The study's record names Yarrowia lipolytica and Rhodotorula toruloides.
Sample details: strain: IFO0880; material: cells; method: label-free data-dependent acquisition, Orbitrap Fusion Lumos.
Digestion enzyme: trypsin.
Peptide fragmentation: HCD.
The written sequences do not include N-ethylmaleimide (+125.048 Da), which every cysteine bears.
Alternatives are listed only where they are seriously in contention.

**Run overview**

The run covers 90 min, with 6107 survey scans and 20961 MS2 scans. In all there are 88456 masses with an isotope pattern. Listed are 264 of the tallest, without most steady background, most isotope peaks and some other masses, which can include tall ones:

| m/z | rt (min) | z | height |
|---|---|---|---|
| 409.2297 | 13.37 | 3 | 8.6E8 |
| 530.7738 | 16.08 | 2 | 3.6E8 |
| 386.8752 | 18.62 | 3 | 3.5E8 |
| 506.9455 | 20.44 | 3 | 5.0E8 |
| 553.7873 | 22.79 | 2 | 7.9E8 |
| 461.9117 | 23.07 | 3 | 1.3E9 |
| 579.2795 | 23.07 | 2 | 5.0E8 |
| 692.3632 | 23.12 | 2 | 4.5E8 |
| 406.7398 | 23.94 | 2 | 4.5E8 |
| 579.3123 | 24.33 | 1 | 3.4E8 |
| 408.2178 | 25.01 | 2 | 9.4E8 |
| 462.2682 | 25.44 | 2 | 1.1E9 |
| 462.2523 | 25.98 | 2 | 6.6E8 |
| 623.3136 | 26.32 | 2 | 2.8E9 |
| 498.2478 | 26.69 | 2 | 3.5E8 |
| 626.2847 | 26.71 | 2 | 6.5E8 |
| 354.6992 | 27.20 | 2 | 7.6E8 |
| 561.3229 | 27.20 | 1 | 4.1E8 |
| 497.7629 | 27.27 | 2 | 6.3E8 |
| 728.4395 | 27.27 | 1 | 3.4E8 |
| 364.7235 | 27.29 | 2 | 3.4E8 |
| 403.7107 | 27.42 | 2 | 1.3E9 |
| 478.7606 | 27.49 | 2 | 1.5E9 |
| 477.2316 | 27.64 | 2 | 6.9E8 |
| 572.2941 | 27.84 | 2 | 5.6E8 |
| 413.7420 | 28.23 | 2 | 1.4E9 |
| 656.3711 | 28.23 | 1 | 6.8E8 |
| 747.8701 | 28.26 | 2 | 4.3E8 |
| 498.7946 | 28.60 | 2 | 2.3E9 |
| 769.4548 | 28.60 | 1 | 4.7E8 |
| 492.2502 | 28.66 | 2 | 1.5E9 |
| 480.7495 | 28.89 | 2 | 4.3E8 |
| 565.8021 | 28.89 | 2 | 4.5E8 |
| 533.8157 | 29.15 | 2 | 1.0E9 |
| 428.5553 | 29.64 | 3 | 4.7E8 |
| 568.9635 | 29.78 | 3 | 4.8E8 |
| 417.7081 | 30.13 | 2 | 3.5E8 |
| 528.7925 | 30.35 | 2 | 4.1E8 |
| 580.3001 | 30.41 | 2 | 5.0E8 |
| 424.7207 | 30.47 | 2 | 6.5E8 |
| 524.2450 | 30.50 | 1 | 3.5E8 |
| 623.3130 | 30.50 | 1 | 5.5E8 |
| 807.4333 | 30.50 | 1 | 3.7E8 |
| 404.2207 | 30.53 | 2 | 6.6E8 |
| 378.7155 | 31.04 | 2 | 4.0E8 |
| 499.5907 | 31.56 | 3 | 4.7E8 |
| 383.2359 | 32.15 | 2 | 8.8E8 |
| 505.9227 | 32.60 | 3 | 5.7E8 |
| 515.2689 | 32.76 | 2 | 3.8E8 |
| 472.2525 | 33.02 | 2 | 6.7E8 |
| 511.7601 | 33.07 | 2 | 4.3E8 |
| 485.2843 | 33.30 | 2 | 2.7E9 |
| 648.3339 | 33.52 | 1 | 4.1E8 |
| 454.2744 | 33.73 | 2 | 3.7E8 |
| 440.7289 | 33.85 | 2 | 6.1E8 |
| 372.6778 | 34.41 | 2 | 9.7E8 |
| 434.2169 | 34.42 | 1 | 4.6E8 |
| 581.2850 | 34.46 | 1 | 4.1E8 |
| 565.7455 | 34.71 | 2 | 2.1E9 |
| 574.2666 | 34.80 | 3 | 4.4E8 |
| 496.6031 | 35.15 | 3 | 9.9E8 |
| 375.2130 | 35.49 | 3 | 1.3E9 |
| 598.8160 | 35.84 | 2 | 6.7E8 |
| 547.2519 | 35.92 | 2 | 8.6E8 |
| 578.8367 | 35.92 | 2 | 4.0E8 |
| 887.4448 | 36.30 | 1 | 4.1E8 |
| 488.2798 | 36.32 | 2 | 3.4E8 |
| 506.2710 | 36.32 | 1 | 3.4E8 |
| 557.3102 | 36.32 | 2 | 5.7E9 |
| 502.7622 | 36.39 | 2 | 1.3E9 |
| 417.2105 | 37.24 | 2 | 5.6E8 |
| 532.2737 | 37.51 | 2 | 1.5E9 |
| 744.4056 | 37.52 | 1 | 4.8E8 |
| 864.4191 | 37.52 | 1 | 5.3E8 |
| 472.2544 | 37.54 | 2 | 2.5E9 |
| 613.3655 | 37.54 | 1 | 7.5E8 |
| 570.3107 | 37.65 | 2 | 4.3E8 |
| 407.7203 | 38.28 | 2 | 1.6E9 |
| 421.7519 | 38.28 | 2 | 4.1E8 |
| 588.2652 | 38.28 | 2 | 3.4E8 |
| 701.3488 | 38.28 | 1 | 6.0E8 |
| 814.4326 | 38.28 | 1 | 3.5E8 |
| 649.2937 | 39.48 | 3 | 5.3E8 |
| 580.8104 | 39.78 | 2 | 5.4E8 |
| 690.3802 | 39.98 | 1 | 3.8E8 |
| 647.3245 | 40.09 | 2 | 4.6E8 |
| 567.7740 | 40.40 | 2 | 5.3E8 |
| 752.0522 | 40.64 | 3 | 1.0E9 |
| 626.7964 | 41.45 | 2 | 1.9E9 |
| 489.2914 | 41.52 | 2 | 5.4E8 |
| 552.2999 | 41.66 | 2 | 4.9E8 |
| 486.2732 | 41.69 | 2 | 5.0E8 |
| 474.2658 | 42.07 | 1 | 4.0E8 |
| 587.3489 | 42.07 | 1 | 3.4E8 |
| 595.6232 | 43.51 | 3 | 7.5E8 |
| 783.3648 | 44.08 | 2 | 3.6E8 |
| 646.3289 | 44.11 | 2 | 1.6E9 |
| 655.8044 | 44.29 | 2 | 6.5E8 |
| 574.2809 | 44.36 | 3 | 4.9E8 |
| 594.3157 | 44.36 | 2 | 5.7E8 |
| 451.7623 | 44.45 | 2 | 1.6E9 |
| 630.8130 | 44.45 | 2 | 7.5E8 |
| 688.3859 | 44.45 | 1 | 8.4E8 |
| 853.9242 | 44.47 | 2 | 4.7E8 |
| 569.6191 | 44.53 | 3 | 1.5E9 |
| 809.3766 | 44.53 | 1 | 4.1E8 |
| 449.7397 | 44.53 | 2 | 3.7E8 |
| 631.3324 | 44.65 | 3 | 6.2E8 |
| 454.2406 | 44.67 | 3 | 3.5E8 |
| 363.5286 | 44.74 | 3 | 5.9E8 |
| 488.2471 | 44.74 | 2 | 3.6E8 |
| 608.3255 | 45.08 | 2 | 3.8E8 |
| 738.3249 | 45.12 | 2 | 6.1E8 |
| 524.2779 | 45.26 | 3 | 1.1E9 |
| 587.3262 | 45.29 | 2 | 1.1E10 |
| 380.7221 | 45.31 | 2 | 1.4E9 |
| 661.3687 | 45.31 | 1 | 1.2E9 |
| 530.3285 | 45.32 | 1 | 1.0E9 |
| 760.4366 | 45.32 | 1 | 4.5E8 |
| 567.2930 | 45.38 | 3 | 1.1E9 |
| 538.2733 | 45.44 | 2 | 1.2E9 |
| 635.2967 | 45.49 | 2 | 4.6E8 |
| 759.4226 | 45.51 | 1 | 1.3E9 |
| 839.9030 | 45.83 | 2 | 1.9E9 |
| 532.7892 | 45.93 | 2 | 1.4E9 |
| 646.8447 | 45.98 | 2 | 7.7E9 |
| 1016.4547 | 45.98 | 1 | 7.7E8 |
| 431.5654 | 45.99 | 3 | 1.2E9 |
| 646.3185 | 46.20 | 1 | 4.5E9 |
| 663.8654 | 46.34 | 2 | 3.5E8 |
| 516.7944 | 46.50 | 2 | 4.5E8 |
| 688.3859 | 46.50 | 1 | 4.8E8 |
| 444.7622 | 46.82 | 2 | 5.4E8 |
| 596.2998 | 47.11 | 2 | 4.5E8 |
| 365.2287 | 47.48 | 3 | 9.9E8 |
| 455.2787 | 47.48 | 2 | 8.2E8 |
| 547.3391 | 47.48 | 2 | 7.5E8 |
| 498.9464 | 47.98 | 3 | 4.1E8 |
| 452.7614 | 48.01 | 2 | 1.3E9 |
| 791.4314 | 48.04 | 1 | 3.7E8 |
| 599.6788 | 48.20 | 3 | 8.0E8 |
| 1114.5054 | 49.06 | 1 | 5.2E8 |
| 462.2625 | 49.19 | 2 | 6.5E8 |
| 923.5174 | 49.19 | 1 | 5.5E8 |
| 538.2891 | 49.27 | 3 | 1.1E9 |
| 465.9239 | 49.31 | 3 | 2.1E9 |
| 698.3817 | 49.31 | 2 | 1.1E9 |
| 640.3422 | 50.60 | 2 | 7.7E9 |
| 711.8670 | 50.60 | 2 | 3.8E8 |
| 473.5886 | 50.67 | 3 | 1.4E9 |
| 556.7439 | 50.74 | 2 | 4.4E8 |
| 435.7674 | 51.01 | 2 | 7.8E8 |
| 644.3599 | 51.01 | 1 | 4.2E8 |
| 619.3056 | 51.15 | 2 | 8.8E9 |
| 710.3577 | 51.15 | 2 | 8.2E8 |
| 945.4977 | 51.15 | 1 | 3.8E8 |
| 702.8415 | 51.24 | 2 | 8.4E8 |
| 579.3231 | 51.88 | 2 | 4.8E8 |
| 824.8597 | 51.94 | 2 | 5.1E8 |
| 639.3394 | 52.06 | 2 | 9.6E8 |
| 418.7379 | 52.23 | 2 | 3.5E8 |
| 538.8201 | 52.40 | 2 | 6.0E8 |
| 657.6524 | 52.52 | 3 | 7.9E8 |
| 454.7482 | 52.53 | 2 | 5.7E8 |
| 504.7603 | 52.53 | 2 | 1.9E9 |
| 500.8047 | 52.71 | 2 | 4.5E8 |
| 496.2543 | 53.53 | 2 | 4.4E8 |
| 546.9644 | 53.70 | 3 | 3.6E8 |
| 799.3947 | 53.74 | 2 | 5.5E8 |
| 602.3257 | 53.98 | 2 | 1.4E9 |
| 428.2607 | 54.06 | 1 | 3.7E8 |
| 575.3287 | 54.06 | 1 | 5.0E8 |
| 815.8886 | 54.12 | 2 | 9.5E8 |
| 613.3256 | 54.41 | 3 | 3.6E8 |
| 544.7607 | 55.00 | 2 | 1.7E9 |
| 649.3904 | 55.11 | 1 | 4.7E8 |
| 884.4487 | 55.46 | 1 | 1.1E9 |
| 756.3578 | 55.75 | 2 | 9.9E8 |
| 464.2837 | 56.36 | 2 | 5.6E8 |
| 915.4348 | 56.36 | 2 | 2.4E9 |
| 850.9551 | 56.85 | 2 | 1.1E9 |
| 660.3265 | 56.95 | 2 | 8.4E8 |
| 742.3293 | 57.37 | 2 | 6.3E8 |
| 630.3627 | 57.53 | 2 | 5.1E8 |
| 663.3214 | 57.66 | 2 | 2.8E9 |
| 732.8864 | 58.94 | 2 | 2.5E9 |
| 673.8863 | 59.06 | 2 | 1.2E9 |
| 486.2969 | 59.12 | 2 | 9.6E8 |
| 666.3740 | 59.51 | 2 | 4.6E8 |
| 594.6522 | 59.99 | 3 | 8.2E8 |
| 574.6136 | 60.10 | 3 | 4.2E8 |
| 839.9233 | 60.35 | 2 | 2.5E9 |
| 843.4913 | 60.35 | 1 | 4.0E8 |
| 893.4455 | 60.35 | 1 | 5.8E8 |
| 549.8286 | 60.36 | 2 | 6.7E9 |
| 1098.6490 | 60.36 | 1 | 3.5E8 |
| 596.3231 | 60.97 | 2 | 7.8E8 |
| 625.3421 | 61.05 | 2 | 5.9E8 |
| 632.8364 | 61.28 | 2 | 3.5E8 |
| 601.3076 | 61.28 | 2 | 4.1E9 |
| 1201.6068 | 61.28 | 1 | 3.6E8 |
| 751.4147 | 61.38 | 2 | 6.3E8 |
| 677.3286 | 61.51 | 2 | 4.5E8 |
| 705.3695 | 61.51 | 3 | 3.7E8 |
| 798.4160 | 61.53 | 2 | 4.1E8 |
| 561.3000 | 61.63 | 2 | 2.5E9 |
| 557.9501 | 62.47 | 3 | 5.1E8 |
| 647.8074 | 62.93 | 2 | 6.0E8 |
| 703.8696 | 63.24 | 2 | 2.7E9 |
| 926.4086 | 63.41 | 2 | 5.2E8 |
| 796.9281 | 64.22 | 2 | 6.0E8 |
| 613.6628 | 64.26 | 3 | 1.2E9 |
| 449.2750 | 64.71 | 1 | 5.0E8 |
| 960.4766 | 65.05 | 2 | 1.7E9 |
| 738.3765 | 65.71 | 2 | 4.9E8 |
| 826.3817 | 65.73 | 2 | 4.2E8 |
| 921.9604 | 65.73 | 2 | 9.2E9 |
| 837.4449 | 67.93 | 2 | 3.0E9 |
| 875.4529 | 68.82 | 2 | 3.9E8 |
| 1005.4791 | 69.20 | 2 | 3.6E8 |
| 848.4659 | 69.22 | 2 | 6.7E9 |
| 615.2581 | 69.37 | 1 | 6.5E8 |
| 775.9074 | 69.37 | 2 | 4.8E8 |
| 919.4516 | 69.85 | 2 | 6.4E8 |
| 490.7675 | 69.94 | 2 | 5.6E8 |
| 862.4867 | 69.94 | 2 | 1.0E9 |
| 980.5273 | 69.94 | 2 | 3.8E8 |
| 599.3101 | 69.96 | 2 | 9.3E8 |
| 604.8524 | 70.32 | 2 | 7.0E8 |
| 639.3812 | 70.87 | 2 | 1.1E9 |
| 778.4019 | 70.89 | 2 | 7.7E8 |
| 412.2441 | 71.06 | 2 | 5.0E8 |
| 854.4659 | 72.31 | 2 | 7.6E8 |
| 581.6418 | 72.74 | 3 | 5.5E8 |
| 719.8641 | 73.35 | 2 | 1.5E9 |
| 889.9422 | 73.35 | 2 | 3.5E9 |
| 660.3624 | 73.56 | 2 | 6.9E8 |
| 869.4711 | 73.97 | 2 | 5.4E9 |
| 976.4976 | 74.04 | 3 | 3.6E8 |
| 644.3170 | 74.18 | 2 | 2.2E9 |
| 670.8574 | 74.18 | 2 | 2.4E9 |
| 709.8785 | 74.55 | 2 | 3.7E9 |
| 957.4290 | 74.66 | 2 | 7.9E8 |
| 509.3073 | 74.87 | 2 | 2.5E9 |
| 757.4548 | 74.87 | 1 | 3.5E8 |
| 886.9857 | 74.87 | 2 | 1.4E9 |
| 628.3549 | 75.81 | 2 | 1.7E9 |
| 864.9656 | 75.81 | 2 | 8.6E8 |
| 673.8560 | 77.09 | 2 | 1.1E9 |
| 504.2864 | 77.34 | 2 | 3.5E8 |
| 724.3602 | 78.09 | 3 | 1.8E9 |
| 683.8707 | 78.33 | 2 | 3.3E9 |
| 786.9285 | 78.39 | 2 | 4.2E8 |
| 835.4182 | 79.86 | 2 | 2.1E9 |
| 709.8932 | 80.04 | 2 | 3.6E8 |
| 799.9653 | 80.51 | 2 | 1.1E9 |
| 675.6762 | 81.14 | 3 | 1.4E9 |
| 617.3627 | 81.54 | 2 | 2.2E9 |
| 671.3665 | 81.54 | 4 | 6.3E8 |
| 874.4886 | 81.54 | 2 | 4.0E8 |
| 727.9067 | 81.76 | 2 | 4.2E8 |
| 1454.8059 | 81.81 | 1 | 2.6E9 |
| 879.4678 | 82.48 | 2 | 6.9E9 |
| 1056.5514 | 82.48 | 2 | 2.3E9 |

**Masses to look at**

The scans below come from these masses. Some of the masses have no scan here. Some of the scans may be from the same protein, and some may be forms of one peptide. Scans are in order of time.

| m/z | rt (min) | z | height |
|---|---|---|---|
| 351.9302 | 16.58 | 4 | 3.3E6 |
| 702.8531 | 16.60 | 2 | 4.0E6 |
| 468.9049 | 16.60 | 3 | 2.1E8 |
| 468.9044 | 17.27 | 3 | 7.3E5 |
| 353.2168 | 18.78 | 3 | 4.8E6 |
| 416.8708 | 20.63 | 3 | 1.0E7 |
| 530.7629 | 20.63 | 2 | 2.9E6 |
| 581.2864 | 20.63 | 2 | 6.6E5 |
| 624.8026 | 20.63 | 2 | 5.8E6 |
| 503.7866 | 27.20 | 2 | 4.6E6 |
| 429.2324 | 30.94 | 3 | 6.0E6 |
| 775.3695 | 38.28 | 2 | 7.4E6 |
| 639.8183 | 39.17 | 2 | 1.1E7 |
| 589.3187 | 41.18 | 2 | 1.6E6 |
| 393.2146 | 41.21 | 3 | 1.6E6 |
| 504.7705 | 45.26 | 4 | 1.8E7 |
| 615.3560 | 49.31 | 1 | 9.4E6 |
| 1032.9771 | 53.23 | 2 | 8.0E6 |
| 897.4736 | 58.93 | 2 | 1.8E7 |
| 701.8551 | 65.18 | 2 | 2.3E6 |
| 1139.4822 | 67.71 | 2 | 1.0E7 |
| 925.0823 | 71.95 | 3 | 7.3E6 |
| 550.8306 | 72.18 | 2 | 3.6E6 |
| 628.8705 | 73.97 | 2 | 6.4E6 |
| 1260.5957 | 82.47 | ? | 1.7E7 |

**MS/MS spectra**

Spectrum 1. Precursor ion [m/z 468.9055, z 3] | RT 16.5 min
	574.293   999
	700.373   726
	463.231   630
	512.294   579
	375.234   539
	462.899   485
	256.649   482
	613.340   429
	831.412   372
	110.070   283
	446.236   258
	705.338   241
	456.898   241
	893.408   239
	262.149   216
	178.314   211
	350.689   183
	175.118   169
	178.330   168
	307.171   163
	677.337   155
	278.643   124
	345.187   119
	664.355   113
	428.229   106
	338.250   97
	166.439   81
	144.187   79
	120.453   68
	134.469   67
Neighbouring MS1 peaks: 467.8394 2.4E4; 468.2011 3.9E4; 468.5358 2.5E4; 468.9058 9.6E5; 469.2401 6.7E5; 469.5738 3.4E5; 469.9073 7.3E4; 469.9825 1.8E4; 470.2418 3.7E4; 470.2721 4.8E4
Putative peptide: RSTTQMSTHLSR, confident
Fragment assignments:
- 110.070: imm. H
- 175.118: y_1
- 256.649: y_4^2
- 262.149: y_2
- 278.643: b_5-18^2
- 307.171: y_5^2
- 345.187: b_3
- 350.689: y_6^2
- 375.234: y_3
- 428.229: b_4-18
- 446.236: b_4
- 462.899: precursor-18^3
- 463.231: precursor-17^3
- 512.294: y_4
- 574.293: b_5
- 613.340: y_5
- 677.337: a_6
- 700.373: y_6
- 705.338: b_6
- 831.412: y_7
- 893.408: b_8

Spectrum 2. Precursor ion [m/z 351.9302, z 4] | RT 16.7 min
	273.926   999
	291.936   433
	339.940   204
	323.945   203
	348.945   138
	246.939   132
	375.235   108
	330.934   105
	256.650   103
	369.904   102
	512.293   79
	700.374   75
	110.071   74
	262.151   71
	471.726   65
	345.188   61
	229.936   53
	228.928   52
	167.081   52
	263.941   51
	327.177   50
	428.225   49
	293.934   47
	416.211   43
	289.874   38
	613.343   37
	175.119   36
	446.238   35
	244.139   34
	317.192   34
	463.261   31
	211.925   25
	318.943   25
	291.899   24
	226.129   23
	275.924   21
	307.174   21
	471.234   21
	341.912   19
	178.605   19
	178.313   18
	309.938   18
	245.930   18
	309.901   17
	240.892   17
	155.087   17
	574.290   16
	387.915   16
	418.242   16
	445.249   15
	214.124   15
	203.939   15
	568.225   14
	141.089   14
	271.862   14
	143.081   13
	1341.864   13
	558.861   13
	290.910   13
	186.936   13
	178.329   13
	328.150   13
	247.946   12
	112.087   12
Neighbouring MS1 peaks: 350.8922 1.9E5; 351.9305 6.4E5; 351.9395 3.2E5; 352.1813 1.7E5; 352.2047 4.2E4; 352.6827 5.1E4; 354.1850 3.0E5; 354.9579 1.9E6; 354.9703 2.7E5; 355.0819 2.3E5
The same neutral mass as scan 1, at another charge and at about the same time. Recurring here: scan 1's y_1, y_2, y_3, y_4, y_4^2, y_5, y_5^2 and y_6.
Putative peptide: RSTTQMSTHLSR, confident
Fragment assignments:
- 110.071: imm. H
- 112.087: imm. R-17
- 175.119: y_1
- 226.129: b_2-18
- 244.139: b_2
- 256.650: y_4^2
- 262.151: y_2
- 307.174: y_5^2
- 317.192: a_3
- 327.177: b_3-18
- 345.188: b_3
- 375.235: y_3
- 416.211: y_7^2
- 418.242: a_4
- 428.225: b_4-18
- 446.238: b_4
- 471.234: y_8-18^2
- 471.726: y_8-17^2
- 512.293: y_4
- 574.290: b_5
- 613.343: y_5
- 700.374: y_6

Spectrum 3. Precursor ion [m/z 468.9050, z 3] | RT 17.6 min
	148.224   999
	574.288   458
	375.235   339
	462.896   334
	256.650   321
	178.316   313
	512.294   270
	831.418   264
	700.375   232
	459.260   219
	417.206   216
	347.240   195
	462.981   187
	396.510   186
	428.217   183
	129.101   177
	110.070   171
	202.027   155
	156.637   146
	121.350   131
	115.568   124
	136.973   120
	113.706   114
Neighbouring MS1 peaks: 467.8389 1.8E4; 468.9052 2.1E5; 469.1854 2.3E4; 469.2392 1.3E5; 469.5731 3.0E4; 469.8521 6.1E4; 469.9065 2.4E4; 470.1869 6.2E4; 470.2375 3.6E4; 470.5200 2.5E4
The same neutral mass as scan 2, in a different charge state. Shared peaks include scan 2's b_5, y_3, y_4, y_4^2 and y_6.
Putative peptide: RSTTQMSTHLSR, fairly confident
Fragment assignments:
- 110.070: imm. H
- 256.650: y_4^2
- 375.235: y_3
- 462.896: precursor-18^3
- 512.294: y_4
- 574.288: b_5
- 700.375: y_6
- 831.418: y_7

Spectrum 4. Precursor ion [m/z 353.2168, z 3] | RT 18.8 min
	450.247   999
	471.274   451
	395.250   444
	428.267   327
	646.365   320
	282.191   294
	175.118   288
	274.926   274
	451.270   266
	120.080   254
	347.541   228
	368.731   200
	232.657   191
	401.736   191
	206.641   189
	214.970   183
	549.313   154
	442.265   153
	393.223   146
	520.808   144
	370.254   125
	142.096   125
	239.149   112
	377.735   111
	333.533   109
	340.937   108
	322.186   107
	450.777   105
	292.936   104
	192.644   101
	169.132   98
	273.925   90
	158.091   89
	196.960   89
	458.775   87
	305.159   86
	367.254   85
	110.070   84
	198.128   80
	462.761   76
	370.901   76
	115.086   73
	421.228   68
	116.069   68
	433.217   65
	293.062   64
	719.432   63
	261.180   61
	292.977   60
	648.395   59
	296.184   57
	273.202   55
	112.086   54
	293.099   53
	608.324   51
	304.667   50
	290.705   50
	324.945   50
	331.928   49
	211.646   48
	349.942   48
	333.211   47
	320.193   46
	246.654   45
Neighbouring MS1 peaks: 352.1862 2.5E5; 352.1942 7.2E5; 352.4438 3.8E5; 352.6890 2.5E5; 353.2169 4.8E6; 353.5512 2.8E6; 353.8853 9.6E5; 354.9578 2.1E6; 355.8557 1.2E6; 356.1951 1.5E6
Putative peptide: VRRPVGAFR, confident
Fragment assignments:
- 112.086: imm. R-17
- 120.080: b_2-17^2
- 158.091: y_1-17
- 175.118: y_1
- 198.128: b_3-17^2
- 206.641: b_3^2
- 239.149: b_2-17
- 246.654: b_4-17^2
- 305.159: y_2-17
- 320.193: y_8^3
- 322.186: y_2
- 333.211: b_6^2
- 347.541: precursor-17^3
- 368.731: b_7^2
- 393.223: y_3
- 395.250: b_3-17
- 401.736: y_7^2
- 433.217: y_4-17
- 442.265: b_8^2
- 450.247: y_4
- 471.274: y_8-17^2
- 549.313: y_5
- 646.365: y_6
- 648.395: b_6-17
- 719.432: b_7-17

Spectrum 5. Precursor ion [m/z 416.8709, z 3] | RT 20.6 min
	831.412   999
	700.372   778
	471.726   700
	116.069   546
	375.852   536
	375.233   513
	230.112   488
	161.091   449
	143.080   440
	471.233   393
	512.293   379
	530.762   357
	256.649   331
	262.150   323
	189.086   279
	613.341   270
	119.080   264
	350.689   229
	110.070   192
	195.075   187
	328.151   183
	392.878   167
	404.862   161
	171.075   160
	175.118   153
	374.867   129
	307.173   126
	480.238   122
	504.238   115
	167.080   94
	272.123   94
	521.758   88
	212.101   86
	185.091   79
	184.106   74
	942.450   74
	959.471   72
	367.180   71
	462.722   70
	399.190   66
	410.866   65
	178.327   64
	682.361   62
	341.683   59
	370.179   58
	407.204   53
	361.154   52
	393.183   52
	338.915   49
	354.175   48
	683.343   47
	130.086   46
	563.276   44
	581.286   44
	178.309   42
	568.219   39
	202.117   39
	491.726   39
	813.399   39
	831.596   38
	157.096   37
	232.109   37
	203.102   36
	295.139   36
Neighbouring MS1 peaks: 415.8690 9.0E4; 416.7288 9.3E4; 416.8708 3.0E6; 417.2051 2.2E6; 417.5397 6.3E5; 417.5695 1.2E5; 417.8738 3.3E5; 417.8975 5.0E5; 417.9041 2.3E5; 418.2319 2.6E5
Relative to scan 2, this peptide measures about 156.10 Da lighter. The peaks in common include that scan's y_1, y_2, y_3, y_4, y_4^2, y_5, y_5^2 and y_6. Shifted by that mass: that scan's b_3 to 189.086 (b_2 here).
Putative peptide: STTQMSTHLSR, confident
Fragment assignments:
- 110.070: imm. H
- 161.091: a_2
- 171.075: b_2-18
- 175.118: y_1
- 185.091: int. TT-18
- 189.086: b_2
- 202.117: int. TQ-28
- 203.102: int. TT
- 212.101: int. TQ-18
- 230.112: int. TQ
- 256.649: y_4^2
- 262.150: y_2
- 272.123: b_3-18
- 307.173: y_5^2
- 341.683: y_6-18^2
- 350.689: y_6^2
- 354.175: y_9^3
- 361.154: int. TQM
- 375.233: y_3
- 407.204: y_7-18^2
- 410.866: precursor-18^3
- 471.233: y_8-18^2
- 471.726: y_8-17^2
- 480.238: y_8^2
- 512.293: y_4
- 521.758: y_9-18^2
- 530.762: y_9^2
- 581.286: y_10^2
- 613.341: y_5
- 682.361: y_6-18
- 683.343: y_6-17
- 700.372: y_6
- 813.399: y_7-18
- 831.412: y_7
- 942.450: y_8-17
- 959.471: y_8

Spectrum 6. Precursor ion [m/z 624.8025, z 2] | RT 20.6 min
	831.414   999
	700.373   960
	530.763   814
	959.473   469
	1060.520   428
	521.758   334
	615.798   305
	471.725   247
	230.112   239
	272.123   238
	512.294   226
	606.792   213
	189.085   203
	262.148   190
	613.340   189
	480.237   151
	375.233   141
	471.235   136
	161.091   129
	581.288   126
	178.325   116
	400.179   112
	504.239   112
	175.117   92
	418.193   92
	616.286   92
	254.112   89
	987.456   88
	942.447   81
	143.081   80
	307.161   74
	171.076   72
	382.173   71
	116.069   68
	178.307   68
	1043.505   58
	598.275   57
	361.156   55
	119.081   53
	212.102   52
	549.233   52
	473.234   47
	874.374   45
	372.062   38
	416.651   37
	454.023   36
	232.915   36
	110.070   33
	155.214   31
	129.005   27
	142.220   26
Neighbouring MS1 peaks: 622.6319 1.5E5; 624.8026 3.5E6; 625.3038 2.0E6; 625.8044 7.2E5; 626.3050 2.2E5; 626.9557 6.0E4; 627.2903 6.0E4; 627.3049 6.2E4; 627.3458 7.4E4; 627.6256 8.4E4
Same neutral mass as scan 5, at another charge and at about the same time. Shared peaks include that scan's y_4, y_5, y_6, y_7, y_8, y_8^2, y_9^2 and y_10^2.
Putative peptide: STTQMSTHLSR, confident
Fragment assignments:
- 110.070: imm. H
- 161.091: a_2
- 171.076: b_2-18
- 175.117: y_1
- 189.085: b_2
- 212.102: int. TQ-18
- 230.112: int. TQ
- 262.148: y_2
- 272.123: b_3-18
- 361.156: int. TQM
- 375.233: y_3
- 400.179: b_4-18
- 418.193: b_4
- 471.235: y_8-18^2
- 471.725: y_8-17^2
- 480.237: y_8^2
- 512.294: y_4
- 521.758: y_9-18^2
- 530.763: y_9^2
- 549.233: b_5
- 581.288: y_10^2
- 613.340: y_5
- 615.798: precursor-18^2
- 616.286: precursor-17^2
- 700.373: y_6
- 831.414: y_7
- 874.374: b_8
- 942.447: y_8-17
- 959.473: y_8
- 987.456: b_9
- 1060.520: y_9

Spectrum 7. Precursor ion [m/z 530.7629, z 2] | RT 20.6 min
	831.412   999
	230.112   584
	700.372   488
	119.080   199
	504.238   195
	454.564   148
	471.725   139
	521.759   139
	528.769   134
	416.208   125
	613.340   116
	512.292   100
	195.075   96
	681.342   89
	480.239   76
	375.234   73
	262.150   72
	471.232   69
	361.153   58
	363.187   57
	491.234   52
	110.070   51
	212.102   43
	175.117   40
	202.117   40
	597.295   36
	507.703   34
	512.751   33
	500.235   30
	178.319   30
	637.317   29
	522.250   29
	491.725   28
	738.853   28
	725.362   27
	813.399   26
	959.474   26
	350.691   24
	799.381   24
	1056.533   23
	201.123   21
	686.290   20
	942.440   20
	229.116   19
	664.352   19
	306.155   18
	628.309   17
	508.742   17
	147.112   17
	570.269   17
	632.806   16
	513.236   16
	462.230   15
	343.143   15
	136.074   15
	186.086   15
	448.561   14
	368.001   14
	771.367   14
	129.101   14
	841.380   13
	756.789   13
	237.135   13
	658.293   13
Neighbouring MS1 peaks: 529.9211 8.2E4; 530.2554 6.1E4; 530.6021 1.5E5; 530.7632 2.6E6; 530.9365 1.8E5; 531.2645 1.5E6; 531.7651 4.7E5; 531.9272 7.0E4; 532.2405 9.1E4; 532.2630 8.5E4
Compared with scan 6, this peptide measures about 188.08 Da lighter. The two peak together, so the shorter may have broken off the longer in the ion source. Shared peaks include that scan's y_2, y_3, y_4, y_5, y_6, y_7, y_8 and y_8^2. Shifted by that mass: that scan's b_4 to 230.112 (b_2 here), b_5 to 361.153 (b_3 here), b_8 to 686.290 (b_6 here), b_9 to 799.381 (b_7 here).
Putative peptide: TQMSTHLSR, confident
Fragment assignments:
- 110.070: imm. H
- 175.117: y_1
- 201.123: int. LS
- 202.117: a_2
- 212.102: b_2-18
- 230.112: b_2
- 262.150: y_2
- 343.143: b_3-18
- 350.691: y_6^2
- 361.153: b_3
- 375.234: y_3
- 416.208: y_7^2
- 471.232: y_8-18^2
- 471.725: y_8-17^2
- 480.239: y_8^2
- 512.292: y_4
- 521.759: precursor-18^2
- 522.250: precursor-17^2
- 613.340: y_5
- 658.293: a_6
- 686.290: b_6
- 700.372: y_6
- 799.381: b_7
- 813.399: y_7-18
- 831.412: y_7
- 942.440: y_8-17
- 959.474: y_8

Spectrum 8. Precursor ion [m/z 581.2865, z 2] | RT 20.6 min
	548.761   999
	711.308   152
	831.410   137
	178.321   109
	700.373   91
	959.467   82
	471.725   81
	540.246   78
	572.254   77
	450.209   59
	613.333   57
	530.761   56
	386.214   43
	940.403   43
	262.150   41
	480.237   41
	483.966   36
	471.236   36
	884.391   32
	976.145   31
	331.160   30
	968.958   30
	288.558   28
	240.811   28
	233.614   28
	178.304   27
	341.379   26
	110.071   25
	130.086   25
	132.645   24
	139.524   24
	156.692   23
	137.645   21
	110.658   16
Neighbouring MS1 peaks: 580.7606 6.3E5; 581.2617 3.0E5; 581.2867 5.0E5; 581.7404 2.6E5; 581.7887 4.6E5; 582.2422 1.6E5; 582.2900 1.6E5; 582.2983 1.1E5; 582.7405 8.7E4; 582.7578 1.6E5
Relative to scan 6, this peptide measures about 87.03 Da lighter. The two peak together, so the shorter may have broken off the longer in the ion source. Shared peaks include that scan's y_2, y_5, y_6, y_7, y_8, y_8^2 and y_9^2. Shifted by that mass: scan 6's b_4 to 331.160 (b_3 here).
Putative peptide: TTQMSTHLSR, confident
Fragment assignments:
- 110.071: imm. H
- 262.150: y_2
- 331.160: b_3
- 471.236: y_8-18^2
- 471.725: y_8-17^2
- 480.237: y_8^2
- 530.761: y_9^2
- 613.333: y_5
- 700.373: y_6
- 831.410: y_7
- 959.467: y_8

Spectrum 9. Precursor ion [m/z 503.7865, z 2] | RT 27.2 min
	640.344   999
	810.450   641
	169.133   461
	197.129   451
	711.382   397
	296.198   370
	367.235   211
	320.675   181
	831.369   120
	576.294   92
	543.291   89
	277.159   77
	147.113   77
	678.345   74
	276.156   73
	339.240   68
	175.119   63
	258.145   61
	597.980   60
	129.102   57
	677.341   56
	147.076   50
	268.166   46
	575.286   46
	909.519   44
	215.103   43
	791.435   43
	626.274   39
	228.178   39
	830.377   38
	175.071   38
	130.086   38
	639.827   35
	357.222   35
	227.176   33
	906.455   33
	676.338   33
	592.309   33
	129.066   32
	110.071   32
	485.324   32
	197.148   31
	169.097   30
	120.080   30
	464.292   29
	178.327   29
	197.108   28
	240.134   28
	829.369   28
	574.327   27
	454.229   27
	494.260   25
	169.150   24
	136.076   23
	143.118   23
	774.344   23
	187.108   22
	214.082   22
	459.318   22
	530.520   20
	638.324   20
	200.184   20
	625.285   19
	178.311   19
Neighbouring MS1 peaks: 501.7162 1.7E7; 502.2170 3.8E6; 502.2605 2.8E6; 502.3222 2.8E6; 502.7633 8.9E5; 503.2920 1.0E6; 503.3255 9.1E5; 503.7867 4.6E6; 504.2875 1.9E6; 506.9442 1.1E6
Putative peptide: PVVAPPPSSR, confident
Fragment assignments:
- 147.076: int. SS-28
- 169.097: int. AP
- 169.133: a_2
- 175.071: int. SS
- 175.119: y_1
- 197.129: b_2
- 268.166: int. VAP
- 296.198: b_3
- 320.675: y_6^2
- 339.240: a_4
- 367.235: b_4
- 464.292: b_5
- 543.291: y_5
- 640.344: y_6
- 711.382: y_7
- 810.450: y_8
- 909.519: y_9

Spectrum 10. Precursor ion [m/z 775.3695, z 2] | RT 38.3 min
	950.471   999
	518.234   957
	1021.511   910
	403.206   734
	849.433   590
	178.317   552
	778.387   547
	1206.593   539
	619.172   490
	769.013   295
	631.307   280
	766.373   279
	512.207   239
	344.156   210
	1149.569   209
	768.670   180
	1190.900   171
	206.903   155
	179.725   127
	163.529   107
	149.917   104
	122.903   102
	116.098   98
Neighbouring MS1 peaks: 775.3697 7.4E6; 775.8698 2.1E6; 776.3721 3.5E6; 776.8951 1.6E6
Putative peptide: AGNTGQATAFIN[Deamidated]GGNR, confident
Fragment assignments:
- 344.156: b_4
- 403.206: y_4
- 512.207: b_6-17
- 518.234: y_5
- 766.373: precursor-18^2
- 778.387: y_7
- 950.471: y_9
- 1021.511: y_10
- 1149.569: y_11
- 1206.593: y_12

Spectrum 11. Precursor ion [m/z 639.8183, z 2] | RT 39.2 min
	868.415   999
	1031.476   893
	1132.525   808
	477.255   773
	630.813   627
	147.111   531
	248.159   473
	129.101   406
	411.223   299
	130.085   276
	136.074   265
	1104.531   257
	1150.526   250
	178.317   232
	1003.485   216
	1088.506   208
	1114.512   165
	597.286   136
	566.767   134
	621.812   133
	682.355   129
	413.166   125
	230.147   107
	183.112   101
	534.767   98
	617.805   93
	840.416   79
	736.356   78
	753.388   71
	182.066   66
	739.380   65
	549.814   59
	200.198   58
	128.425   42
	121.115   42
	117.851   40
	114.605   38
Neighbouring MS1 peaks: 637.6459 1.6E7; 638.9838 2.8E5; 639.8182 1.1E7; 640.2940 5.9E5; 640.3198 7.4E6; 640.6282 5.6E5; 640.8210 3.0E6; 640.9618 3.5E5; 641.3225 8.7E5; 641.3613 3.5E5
Putative peptide: [Gln->pyro-Glu]-QVDSLRGEYTK, confident
Fragment assignments:
- 129.101: y_1-18
- 130.085: y_1-17
- 136.074: imm. Y
- 147.111: y_1
- 183.112: a_2
- 230.147: y_2-18
- 248.159: y_2
- 411.223: y_3
- 413.166: b_4
- 477.255: y_8^2
- 534.767: y_9^2
- 566.767: b_10^2
- 597.286: y_5
- 630.813: precursor-18^2
- 682.355: b_6
- 736.356: y_6-17
- 753.388: y_6
- 840.416: a_8
- 868.415: b_8
- 1003.485: a_9
- 1031.476: b_9
- 1104.531: a_10
- 1114.512: b_10-18
- 1132.525: b_10

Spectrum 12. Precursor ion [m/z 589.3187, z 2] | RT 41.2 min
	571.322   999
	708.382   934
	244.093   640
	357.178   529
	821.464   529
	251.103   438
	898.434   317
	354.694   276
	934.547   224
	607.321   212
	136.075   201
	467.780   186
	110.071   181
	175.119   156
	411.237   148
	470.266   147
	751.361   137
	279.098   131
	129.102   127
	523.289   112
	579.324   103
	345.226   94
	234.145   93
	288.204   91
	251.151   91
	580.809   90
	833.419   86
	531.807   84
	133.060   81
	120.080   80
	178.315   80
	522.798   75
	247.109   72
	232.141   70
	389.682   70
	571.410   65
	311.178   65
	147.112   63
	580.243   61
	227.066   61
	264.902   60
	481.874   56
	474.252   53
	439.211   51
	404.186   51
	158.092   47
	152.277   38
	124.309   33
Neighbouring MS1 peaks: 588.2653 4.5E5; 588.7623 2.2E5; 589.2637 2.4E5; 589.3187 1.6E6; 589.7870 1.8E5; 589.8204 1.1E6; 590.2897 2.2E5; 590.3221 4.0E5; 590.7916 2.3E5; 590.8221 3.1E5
Putative peptide: DQIIHPEIGR, confident
Fragment assignments:
- 110.071: imm. H
- 158.092: y_1-17
- 175.119: y_1
- 227.066: b_2-17
- 232.141: y_2
- 244.093: b_2
- 251.151: int. IH
- 345.226: y_3
- 354.694: y_6^2
- 357.178: b_3
- 411.237: y_7^2
- 467.780: y_8^2
- 470.266: b_4
- 522.798: y_9-18^2
- 523.289: y_9-17^2
- 531.807: y_9^2
- 571.322: y_5
- 579.324: a_5
- 580.809: precursor-17^2
- 607.321: b_5
- 708.382: y_6
- 821.464: y_7
- 833.419: b_7
- 934.547: y_8

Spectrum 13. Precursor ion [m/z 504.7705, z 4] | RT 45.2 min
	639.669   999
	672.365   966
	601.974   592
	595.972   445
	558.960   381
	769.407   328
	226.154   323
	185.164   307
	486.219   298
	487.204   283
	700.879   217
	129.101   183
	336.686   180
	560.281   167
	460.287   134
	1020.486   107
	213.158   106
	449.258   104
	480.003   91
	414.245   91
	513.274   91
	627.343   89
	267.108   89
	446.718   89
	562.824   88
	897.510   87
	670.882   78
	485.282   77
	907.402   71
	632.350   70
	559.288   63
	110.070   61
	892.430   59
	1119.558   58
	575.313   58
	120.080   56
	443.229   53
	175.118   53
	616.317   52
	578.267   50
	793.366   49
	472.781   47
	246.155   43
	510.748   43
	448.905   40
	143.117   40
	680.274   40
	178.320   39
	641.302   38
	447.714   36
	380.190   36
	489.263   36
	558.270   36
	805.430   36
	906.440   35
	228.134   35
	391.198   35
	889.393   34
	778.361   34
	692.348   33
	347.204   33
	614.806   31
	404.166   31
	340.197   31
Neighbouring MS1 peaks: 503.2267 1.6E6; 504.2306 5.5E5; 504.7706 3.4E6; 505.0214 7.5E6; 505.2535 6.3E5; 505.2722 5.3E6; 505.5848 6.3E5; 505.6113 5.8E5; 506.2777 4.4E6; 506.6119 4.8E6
Putative peptide: VLEHHFEINPKPDLATR, confident
Fragment assignments:
- 110.070: imm. H
- 120.080: imm. F
- 175.118: y_1
- 185.164: a_2
- 213.158: b_2
- 226.154: int. PK
- 228.134: int. IN
- 267.108: int. EH
- 336.686: y_6^2
- 340.197: int. NPK
- 347.204: y_3
- 380.190: int. LEH
- 404.166: int. EHH
- 446.718: b_7^2
- 448.905: b_11^3
- 449.258: y_8^2
- 460.287: y_4
- 480.003: y_16^4
- 513.274: y_13^3
- 558.960: y_14^3
- 560.281: b_9^2
- 562.824: y_10^2
- 575.313: y_5
- 601.974: y_15^3
- 616.317: b_5
- 627.343: y_11^2
- 639.669: y_16^3
- 672.365: y_6
- 700.879: y_12^2
- 769.407: y_13^2
- 892.430: b_7
- 897.510: y_8
- 1119.558: b_9

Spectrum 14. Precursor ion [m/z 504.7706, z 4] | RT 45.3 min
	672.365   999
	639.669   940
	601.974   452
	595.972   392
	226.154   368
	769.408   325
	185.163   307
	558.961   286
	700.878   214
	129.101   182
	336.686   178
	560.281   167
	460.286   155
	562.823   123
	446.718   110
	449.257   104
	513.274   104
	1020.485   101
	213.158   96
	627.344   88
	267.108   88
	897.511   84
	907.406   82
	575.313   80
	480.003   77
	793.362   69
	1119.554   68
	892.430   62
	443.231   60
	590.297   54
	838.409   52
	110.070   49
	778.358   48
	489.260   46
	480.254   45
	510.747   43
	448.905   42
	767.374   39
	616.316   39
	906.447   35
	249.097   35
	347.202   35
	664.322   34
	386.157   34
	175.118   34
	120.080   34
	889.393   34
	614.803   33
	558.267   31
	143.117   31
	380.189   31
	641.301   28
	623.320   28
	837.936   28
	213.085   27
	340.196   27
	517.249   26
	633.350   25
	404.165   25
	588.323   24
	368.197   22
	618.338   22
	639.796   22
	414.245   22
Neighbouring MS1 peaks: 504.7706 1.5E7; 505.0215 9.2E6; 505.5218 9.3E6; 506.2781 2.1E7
The same precursor as scan 13 and at about the same time. Shared peaks include that scan's y_11^2, y_12^2, y_13^2, y_13^3, y_14^3, y_15^3, y_16^3 and y_16^4.
Putative peptide: VLEHHFEINPKPDLATR, confident
Fragment assignments:
- 110.070: imm. H
- 120.080: imm. F
- 175.118: y_1
- 185.163: a_2
- 213.085: int. PD
- 213.158: b_2
- 226.154: int. PK
- 249.097: int. EH-18
- 267.108: int. EH
- 336.686: y_6^2
- 340.196: int. NPK
- 347.202: y_3
- 380.189: int. LEH
- 386.157: int. EHH-18
- 404.165: int. EHH
- 446.718: b_7^2
- 448.905: b_11^3
- 449.257: y_8^2
- 460.286: y_4
- 480.003: y_16^4
- 480.254: y_16^4 isotope
- 513.274: y_13^3
- 517.249: int. LEHH
- 558.961: y_14^3
- 560.281: b_9^2
- 562.823: y_10^2
- 575.313: y_5
- 588.323: a_5
- 601.974: y_15^3
- 616.316: b_5
- 618.338: y_11-18^2
- 627.344: y_11^2
- 639.669: y_16^3
- 672.365: y_6
- 700.878: y_12^2
- 769.408: y_13^2
- 837.936: y_14^2
- 892.430: b_7
- 897.511: y_8
- 1119.554: b_9

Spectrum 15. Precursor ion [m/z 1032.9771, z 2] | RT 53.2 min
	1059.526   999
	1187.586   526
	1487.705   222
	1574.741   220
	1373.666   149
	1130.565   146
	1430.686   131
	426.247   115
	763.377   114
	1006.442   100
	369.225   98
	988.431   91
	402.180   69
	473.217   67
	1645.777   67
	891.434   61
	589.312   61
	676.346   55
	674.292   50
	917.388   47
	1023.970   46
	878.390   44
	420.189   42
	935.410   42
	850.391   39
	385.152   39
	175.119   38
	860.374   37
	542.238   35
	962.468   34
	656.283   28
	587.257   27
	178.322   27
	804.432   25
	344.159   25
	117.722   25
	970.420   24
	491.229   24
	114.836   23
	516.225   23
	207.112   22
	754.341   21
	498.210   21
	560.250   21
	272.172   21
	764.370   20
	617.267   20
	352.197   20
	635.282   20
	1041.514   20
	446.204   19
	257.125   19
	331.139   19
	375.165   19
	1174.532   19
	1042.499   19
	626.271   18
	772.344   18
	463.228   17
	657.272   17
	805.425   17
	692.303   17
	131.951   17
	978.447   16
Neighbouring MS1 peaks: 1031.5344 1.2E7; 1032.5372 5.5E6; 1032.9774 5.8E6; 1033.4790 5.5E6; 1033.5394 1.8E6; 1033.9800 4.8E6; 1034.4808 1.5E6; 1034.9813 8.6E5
Putative peptide: SFGGAASGGWGAPAQSSYGPPR, confident
Fragment assignments:
- 175.119: y_1
- 207.112: a_2
- 257.125: int. GGAA
- 272.172: y_2
- 331.139: b_4-18
- 352.197: y_3-17
- 369.225: y_3
- 402.180: b_5-18
- 420.189: b_5
- 426.247: y_4
- 473.217: b_6-18
- 491.229: b_6
- 560.250: b_7-18
- 589.312: y_5
- 617.267: b_8-18
- 635.282: b_8
- 674.292: b_9-18
- 676.346: y_6
- 692.303: b_9
- 763.377: y_7
- 850.391: y_18-17^2
- 860.374: b_10-18
- 878.390: b_10
- 891.434: y_8
- 917.388: b_11-18
- 935.410: b_11
- 962.468: y_9
- 978.447: a_12
- 988.431: b_12-18
- 1006.442: b_12
- 1023.970: precursor-18^2
- 1041.514: y_10-18
- 1042.499: y_10-17
- 1059.526: y_10
- 1130.565: y_11
- 1174.532: b_14
- 1187.586: y_12
- 1373.666: y_13
- 1430.686: y_14
- 1487.705: y_15
- 1574.741: y_16
- 1645.777: y_17

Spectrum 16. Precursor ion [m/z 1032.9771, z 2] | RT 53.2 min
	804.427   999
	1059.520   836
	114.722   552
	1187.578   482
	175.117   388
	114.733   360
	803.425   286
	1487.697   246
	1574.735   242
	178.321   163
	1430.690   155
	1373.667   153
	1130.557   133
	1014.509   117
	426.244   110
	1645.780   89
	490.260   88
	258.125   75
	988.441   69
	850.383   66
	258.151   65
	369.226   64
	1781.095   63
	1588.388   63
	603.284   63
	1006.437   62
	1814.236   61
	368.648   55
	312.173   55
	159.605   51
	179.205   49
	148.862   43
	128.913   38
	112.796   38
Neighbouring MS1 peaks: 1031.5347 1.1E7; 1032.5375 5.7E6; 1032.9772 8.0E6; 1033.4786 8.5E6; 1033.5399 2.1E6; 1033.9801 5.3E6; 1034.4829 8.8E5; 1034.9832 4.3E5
Same precursor as scan 15 and at about the same time. Shared peaks include scan 15's y_10, y_11, y_12, y_13, y_14, y_15, y_16 and y_17.
Putative peptide: SFGGAASGGWGAPAQSSYGPPR, confident
Fragment assignments:
- 175.117: y_1
- 369.226: y_3
- 426.244: y_4
- 850.383: y_18-17^2
- 988.441: b_12-18
- 1006.437: b_12
- 1059.520: y_10
- 1130.557: y_11
- 1187.578: y_12
- 1373.667: y_13
- 1430.690: y_14
- 1487.697: y_15
- 1574.735: y_16
- 1645.780: y_17

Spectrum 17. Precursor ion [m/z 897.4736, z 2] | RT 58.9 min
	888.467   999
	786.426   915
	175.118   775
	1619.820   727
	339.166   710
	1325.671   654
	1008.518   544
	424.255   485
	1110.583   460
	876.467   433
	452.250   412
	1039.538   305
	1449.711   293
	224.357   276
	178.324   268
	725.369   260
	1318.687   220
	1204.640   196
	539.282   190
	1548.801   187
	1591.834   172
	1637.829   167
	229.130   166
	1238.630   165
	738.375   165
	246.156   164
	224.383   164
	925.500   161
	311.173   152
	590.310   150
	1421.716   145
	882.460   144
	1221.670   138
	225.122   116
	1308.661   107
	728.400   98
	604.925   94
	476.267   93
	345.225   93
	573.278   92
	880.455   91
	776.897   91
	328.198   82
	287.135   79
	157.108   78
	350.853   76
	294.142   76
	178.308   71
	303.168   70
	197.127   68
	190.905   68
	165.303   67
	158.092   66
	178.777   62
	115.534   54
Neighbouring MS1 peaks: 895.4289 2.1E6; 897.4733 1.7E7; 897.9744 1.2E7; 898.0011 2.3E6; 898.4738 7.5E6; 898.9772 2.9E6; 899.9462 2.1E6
Putative peptide: [Glu->pyro-Glu]-ELNISQANRPVNMVAR, leaning
Fragment assignments:
- 157.108: y_1-18
- 158.092: y_1-17
- 175.118: y_1
- 197.127: a_2
- 225.122: b_2
- 229.130: y_2-17
- 246.156: y_2
- 287.135: int. SQA
- 311.173: a_3
- 328.198: y_3-17
- 339.166: b_3
- 345.225: y_3
- 424.255: a_4
- 452.250: b_4
- 476.267: y_4
- 539.282: b_5
- 573.278: y_5-17
- 590.310: y_5
- 725.369: b_13^2
- 728.400: y_13^2
- 738.375: b_7
- 776.897: y_14-17^2
- 786.426: y_7
- 888.467: precursor-18^2
- 925.500: y_8-17
- 1008.518: b_9
- 1039.538: y_9-17
- 1110.583: y_10-17
- 1204.640: b_11
- 1238.630: y_11-17
- 1318.687: b_12
- 1325.671: y_12-17
- 1449.711: b_13
- 1548.801: b_14
- 1591.834: a_15
- 1619.820: b_15

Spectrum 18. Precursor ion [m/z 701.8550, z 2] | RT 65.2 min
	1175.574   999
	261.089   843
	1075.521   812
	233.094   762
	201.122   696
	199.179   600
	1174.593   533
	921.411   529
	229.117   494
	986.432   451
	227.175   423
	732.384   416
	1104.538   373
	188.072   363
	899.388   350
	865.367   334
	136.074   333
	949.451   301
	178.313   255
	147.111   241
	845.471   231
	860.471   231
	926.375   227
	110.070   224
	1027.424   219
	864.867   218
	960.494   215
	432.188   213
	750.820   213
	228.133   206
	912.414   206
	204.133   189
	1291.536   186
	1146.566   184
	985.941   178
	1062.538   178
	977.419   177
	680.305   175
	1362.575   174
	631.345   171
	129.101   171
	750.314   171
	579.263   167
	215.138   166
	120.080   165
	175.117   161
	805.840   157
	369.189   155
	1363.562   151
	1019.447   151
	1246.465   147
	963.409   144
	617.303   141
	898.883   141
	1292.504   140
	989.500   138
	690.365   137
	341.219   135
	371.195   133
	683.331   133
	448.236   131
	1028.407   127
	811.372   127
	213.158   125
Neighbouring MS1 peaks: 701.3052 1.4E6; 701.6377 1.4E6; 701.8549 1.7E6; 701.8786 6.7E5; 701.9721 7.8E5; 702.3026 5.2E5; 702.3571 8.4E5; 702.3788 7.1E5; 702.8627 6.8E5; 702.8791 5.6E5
Putative peptide: DIVDDLTLENQK, confident
Fragment assignments:
- 129.101: y_1-18
- 147.111: y_1
- 201.122: a_2
- 229.117: b_2
- 631.345: y_5
- 732.384: y_6
- 845.471: y_7
- 960.494: y_8
- 1075.521: y_9
- 1174.593: y_10

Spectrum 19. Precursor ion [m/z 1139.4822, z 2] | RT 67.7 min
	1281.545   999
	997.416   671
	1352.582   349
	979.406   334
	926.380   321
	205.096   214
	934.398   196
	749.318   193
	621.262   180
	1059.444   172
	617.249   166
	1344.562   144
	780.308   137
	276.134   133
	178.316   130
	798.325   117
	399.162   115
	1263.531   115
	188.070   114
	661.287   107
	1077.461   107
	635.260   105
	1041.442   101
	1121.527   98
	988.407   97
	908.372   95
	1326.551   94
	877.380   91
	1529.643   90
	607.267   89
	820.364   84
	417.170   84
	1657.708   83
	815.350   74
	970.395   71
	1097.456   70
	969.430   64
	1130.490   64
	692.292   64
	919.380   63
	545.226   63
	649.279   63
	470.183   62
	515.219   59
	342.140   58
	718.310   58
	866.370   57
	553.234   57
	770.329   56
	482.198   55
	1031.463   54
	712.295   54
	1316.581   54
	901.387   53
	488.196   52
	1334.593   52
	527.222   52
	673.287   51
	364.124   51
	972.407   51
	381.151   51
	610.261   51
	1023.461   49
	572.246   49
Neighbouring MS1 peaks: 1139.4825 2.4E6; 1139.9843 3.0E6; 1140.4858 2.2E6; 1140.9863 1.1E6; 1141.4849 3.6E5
Putative peptide: MGGAGGGFYQAPSYGGAGAGGGSSAW, confident
Fragment assignments:
- 205.096: y_1
- 276.134: y_2
- 470.183: b_7-18
- 488.196: b_7
- 607.267: a_8
- 617.249: b_8-18
- 621.262: y_7
- 635.260: b_8
- 692.292: y_8
- 749.318: y_9
- 770.329: a_9
- 780.308: b_9-18
- 798.325: b_9
- 820.364: y_10
- 877.380: y_11
- 908.372: b_10-18
- 926.380: b_10
- 934.398: y_12
- 979.406: b_11-18
- 997.416: b_11
- 1097.456: y_13
- 1130.490: precursor-18^2
- 1263.531: y_15-18
- 1281.545: y_15
- 1326.551: b_14-18
- 1344.562: b_14
- 1352.582: y_16
- 1529.643: b_17
- 1657.708: b_19

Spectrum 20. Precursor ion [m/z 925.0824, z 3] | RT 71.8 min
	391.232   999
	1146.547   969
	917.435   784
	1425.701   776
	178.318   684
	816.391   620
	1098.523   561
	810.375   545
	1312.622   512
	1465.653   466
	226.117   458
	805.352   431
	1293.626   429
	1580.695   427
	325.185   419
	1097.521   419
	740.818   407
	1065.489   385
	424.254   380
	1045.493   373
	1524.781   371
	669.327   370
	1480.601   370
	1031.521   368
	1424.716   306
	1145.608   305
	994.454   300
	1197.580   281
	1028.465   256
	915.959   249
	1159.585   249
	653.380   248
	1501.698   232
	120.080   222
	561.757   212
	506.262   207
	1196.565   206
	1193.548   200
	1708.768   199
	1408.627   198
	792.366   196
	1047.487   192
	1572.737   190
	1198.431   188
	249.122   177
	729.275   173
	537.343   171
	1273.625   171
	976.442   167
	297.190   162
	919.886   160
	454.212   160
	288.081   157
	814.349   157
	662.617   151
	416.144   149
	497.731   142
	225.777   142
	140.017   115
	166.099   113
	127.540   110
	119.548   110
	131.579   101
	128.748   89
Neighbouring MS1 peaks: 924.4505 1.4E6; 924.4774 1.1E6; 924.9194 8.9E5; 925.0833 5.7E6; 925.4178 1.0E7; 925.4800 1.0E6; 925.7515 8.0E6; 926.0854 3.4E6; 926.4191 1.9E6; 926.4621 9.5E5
Putative peptide: SPISSHSNPSAGADGDFTQTFYDPFK, confident
Fragment assignments:
- 120.080: imm. F
- 249.122: int. FT
- 288.081: int. DGD
- 391.232: y_3
- 454.212: b_9^2
- 497.731: b_10^2
- 506.262: y_4
- 561.757: b_12^2
- 669.327: y_5
- 740.818: b_16^2
- 792.366: b_8-18
- 805.352: b_17-18^2
- 810.375: b_8
- 814.349: b_17^2
- 816.391: y_6
- 917.435: y_7
- 919.886: b_19-18^2
- 976.442: b_10-18
- 994.454: b_10
- 1028.465: y_8-17
- 1045.493: y_8
- 1047.487: b_11-18
- 1065.489: b_11
- 1146.547: y_9
- 1193.548: b_13
- 1293.626: y_10
- 1408.627: y_11
- 1465.653: y_12
- 1480.601: b_16
- 1580.695: y_13
- 1708.768: y_15

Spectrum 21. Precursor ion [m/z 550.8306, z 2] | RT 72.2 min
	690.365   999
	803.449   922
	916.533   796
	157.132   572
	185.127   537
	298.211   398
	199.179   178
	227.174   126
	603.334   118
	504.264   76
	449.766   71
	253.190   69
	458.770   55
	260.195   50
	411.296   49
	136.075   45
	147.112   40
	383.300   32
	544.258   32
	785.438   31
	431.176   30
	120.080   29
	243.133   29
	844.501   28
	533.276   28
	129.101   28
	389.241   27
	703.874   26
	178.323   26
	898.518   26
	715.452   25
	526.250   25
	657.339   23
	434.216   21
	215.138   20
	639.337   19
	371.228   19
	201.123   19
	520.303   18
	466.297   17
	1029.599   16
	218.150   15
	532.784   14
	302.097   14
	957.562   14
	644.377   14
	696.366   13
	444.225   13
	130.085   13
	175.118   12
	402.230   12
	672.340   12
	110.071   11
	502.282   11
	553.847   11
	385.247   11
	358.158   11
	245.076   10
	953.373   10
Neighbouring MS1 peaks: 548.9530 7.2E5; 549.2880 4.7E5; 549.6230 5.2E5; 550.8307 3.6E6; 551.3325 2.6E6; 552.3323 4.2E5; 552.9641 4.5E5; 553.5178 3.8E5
Putative peptide: ALLLSVDELK, confident
Fragment assignments:
- 129.101: y_1-18
- 130.085: y_1-17
- 147.112: y_1
- 157.132: a_2
- 185.127: b_2
- 199.179: int. LL-28
- 201.123: int. LS
- 215.138: int. EL-28
- 227.174: int. LL
- 243.133: int. EL
- 245.076: int. DE
- 260.195: y_2
- 298.211: b_3
- 358.158: int. DEL
- 371.228: y_3-18
- 383.300: a_4
- 389.241: y_3
- 402.230: y_7^2
- 411.296: b_4
- 431.176: int. SVDE
- 449.766: y_8-18^2
- 458.770: y_8^2
- 504.264: y_4
- 603.334: y_5
- 690.365: y_6
- 785.438: y_7-18
- 803.449: y_7
- 898.518: y_8-18
- 916.533: y_8

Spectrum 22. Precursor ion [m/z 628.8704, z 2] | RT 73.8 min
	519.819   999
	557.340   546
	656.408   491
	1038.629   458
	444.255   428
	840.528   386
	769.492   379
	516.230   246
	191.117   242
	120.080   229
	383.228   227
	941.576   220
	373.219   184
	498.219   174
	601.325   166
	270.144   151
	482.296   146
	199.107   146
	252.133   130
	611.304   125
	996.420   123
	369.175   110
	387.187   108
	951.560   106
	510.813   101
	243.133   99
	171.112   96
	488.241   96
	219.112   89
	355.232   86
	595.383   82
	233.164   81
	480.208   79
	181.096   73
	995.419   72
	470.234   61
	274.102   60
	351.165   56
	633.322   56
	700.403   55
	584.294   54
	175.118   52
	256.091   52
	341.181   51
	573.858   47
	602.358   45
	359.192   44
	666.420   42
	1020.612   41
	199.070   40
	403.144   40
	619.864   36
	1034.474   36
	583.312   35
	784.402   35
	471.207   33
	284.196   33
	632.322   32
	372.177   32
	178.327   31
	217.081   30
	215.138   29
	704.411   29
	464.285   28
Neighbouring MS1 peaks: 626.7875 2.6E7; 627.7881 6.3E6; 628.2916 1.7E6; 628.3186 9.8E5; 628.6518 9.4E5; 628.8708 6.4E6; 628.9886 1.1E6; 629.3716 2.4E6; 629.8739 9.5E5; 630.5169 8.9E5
Putative peptide: AFPTALVLAPTR, confident
Fragment assignments:
- 120.080: imm. F
- 171.112: int. PT-28
- 175.118: y_1
- 181.096: int. PT-18
- 191.117: a_2
- 199.107: int. PT
- 219.112: b_2
- 252.133: int. PTA-18
- 270.144: int. PTA
- 284.196: int. ALV
- 373.219: y_3
- 383.228: int. PTAL
- 444.255: y_4
- 470.234: b_5-18
- 482.296: int. PTALV
- 510.813: y_10-18^2
- 519.819: y_10^2
- 557.340: y_5
- 595.383: int. PTALVL
- 619.864: precursor-18^2
- 656.408: y_6
- 700.403: b_7
- 769.492: y_7
- 840.528: y_8
- 941.576: y_9
- 1020.612: y_10-18
- 1038.629: y_10

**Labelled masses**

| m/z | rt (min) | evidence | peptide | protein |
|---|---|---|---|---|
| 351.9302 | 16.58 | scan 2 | RSTTQMSTHLSR | Uncharacterized protein (A0A0K3CUW2) |
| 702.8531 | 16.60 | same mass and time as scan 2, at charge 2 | RSTTQMSTHLSR | Uncharacterized protein (A0A0K3CUW2) |
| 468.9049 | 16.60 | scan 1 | RSTTQMSTHLSR | Uncharacterized protein (A0A0K3CUW2) |
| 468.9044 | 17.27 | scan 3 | RSTTQMSTHLSR | Uncharacterized protein (A0A0K3CUW2) |
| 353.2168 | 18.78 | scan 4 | VRRPVGAFR | Uncharacterized protein (A0A0K3CUW2) |
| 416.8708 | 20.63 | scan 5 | STTQMSTHLSR | Uncharacterized protein (A0A0K3CUW2) |
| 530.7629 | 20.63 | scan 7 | TQMSTHLSR | Uncharacterized protein (A0A0K3CUW2) |
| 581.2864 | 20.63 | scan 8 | TTQMSTHLSR | Uncharacterized protein (A0A0K3CUW2) |
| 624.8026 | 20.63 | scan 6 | STTQMSTHLSR | Uncharacterized protein (A0A0K3CUW2) |
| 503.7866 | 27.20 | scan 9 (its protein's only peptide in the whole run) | PVVAPPPSSR | SART-1 protein (A0A0K3CVB0) (rests on one peptide) |
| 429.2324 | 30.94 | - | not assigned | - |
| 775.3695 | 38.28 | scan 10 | AGNTGQATAFIN[Deamidated]GGNR | RNA helicase (A0A0K3CDW2) |
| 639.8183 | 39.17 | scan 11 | [Gln->pyro-Glu]-QVDSLRGEYTK | Uncharacterized protein (A0A0K3CUW2) |
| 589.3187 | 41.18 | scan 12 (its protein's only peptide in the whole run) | DQIIHPEIGR | HbrB-like-domain containing protein (A0A2T0A872) (rests on one peptide) |
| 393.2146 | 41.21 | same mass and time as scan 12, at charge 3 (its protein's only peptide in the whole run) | DQIIHPEIGR | HbrB-like-domain containing protein (A0A2T0A872) (rests on one peptide) |
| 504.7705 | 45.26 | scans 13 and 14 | VLEHHFEINPKPDLATR | Proteophosphoglycan 5 (A0A0K3CC09) |
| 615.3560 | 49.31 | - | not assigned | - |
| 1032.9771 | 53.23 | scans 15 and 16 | SFGGAASGGWGAPAQSSYGPPR | RNA helicase (A0A0K3CDW2) |
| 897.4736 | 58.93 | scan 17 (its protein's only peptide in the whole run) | [Glu->pyro-Glu]-ELNISQANRPVNMVAR (uncertain) | 28 kDa ribonucleo protein (A0A0K3CE30), if the peptide is right (rests on one peptide) |
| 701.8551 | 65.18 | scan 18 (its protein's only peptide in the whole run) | DIVDDLTLENQK | BY PROTMAP: gi|472586103|gb|EMS23645.1| Frequency clock protein [Rhodosporidium toruloides NP11] gi|647395492|emb|CDR36945.1| RHTO0S02e08900g1_1 [Rhodosporidium toruloides] (A0A0K3C7A0) (rests on one peptide) |
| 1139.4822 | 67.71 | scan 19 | MGGAGGGFYQAPSYGGAGAGGGSSAW | RNA helicase (A0A0K3CDW2) |
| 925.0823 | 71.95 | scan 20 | SPISSHSNPSAGADGDFTQTFYDPFK | Proteophosphoglycan 5 (A0A0K3CC09) |
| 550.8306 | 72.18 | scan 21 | ALLLSVDELK | Uncharacterized protein (A0A0K3CUW2) |
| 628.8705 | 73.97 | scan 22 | AFPTALVLAPTR | RNA helicase (A0A0K3CDW2) |
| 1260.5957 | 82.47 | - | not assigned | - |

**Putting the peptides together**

- Scans 1, 2, 3, 4, 5, 6, 7, 8, 11 and 21: 7 peptides of Uncharacterized protein (FGENESH: predicted gene_15.223, A0A0K3CUW2). These scans cover residues 165-173, 204-225 and 245-255 of its 290 residues.
- Scans 10, 15, 16, 19 and 22: 4 peptides of RNA helicase (FGENESH: predicted gene_2.381, A0A0K3CDW2). These scans cover residues 259-270, 529-544 and 611-658 of its 659 residues.
- Scans 13, 14 and 20: 2 peptides of Proteophosphoglycan 5 (FGENESH: predicted gene_3.397, A0A0K3CC09). These scans cover residues 197-222 and 236-252 of its 639 residues.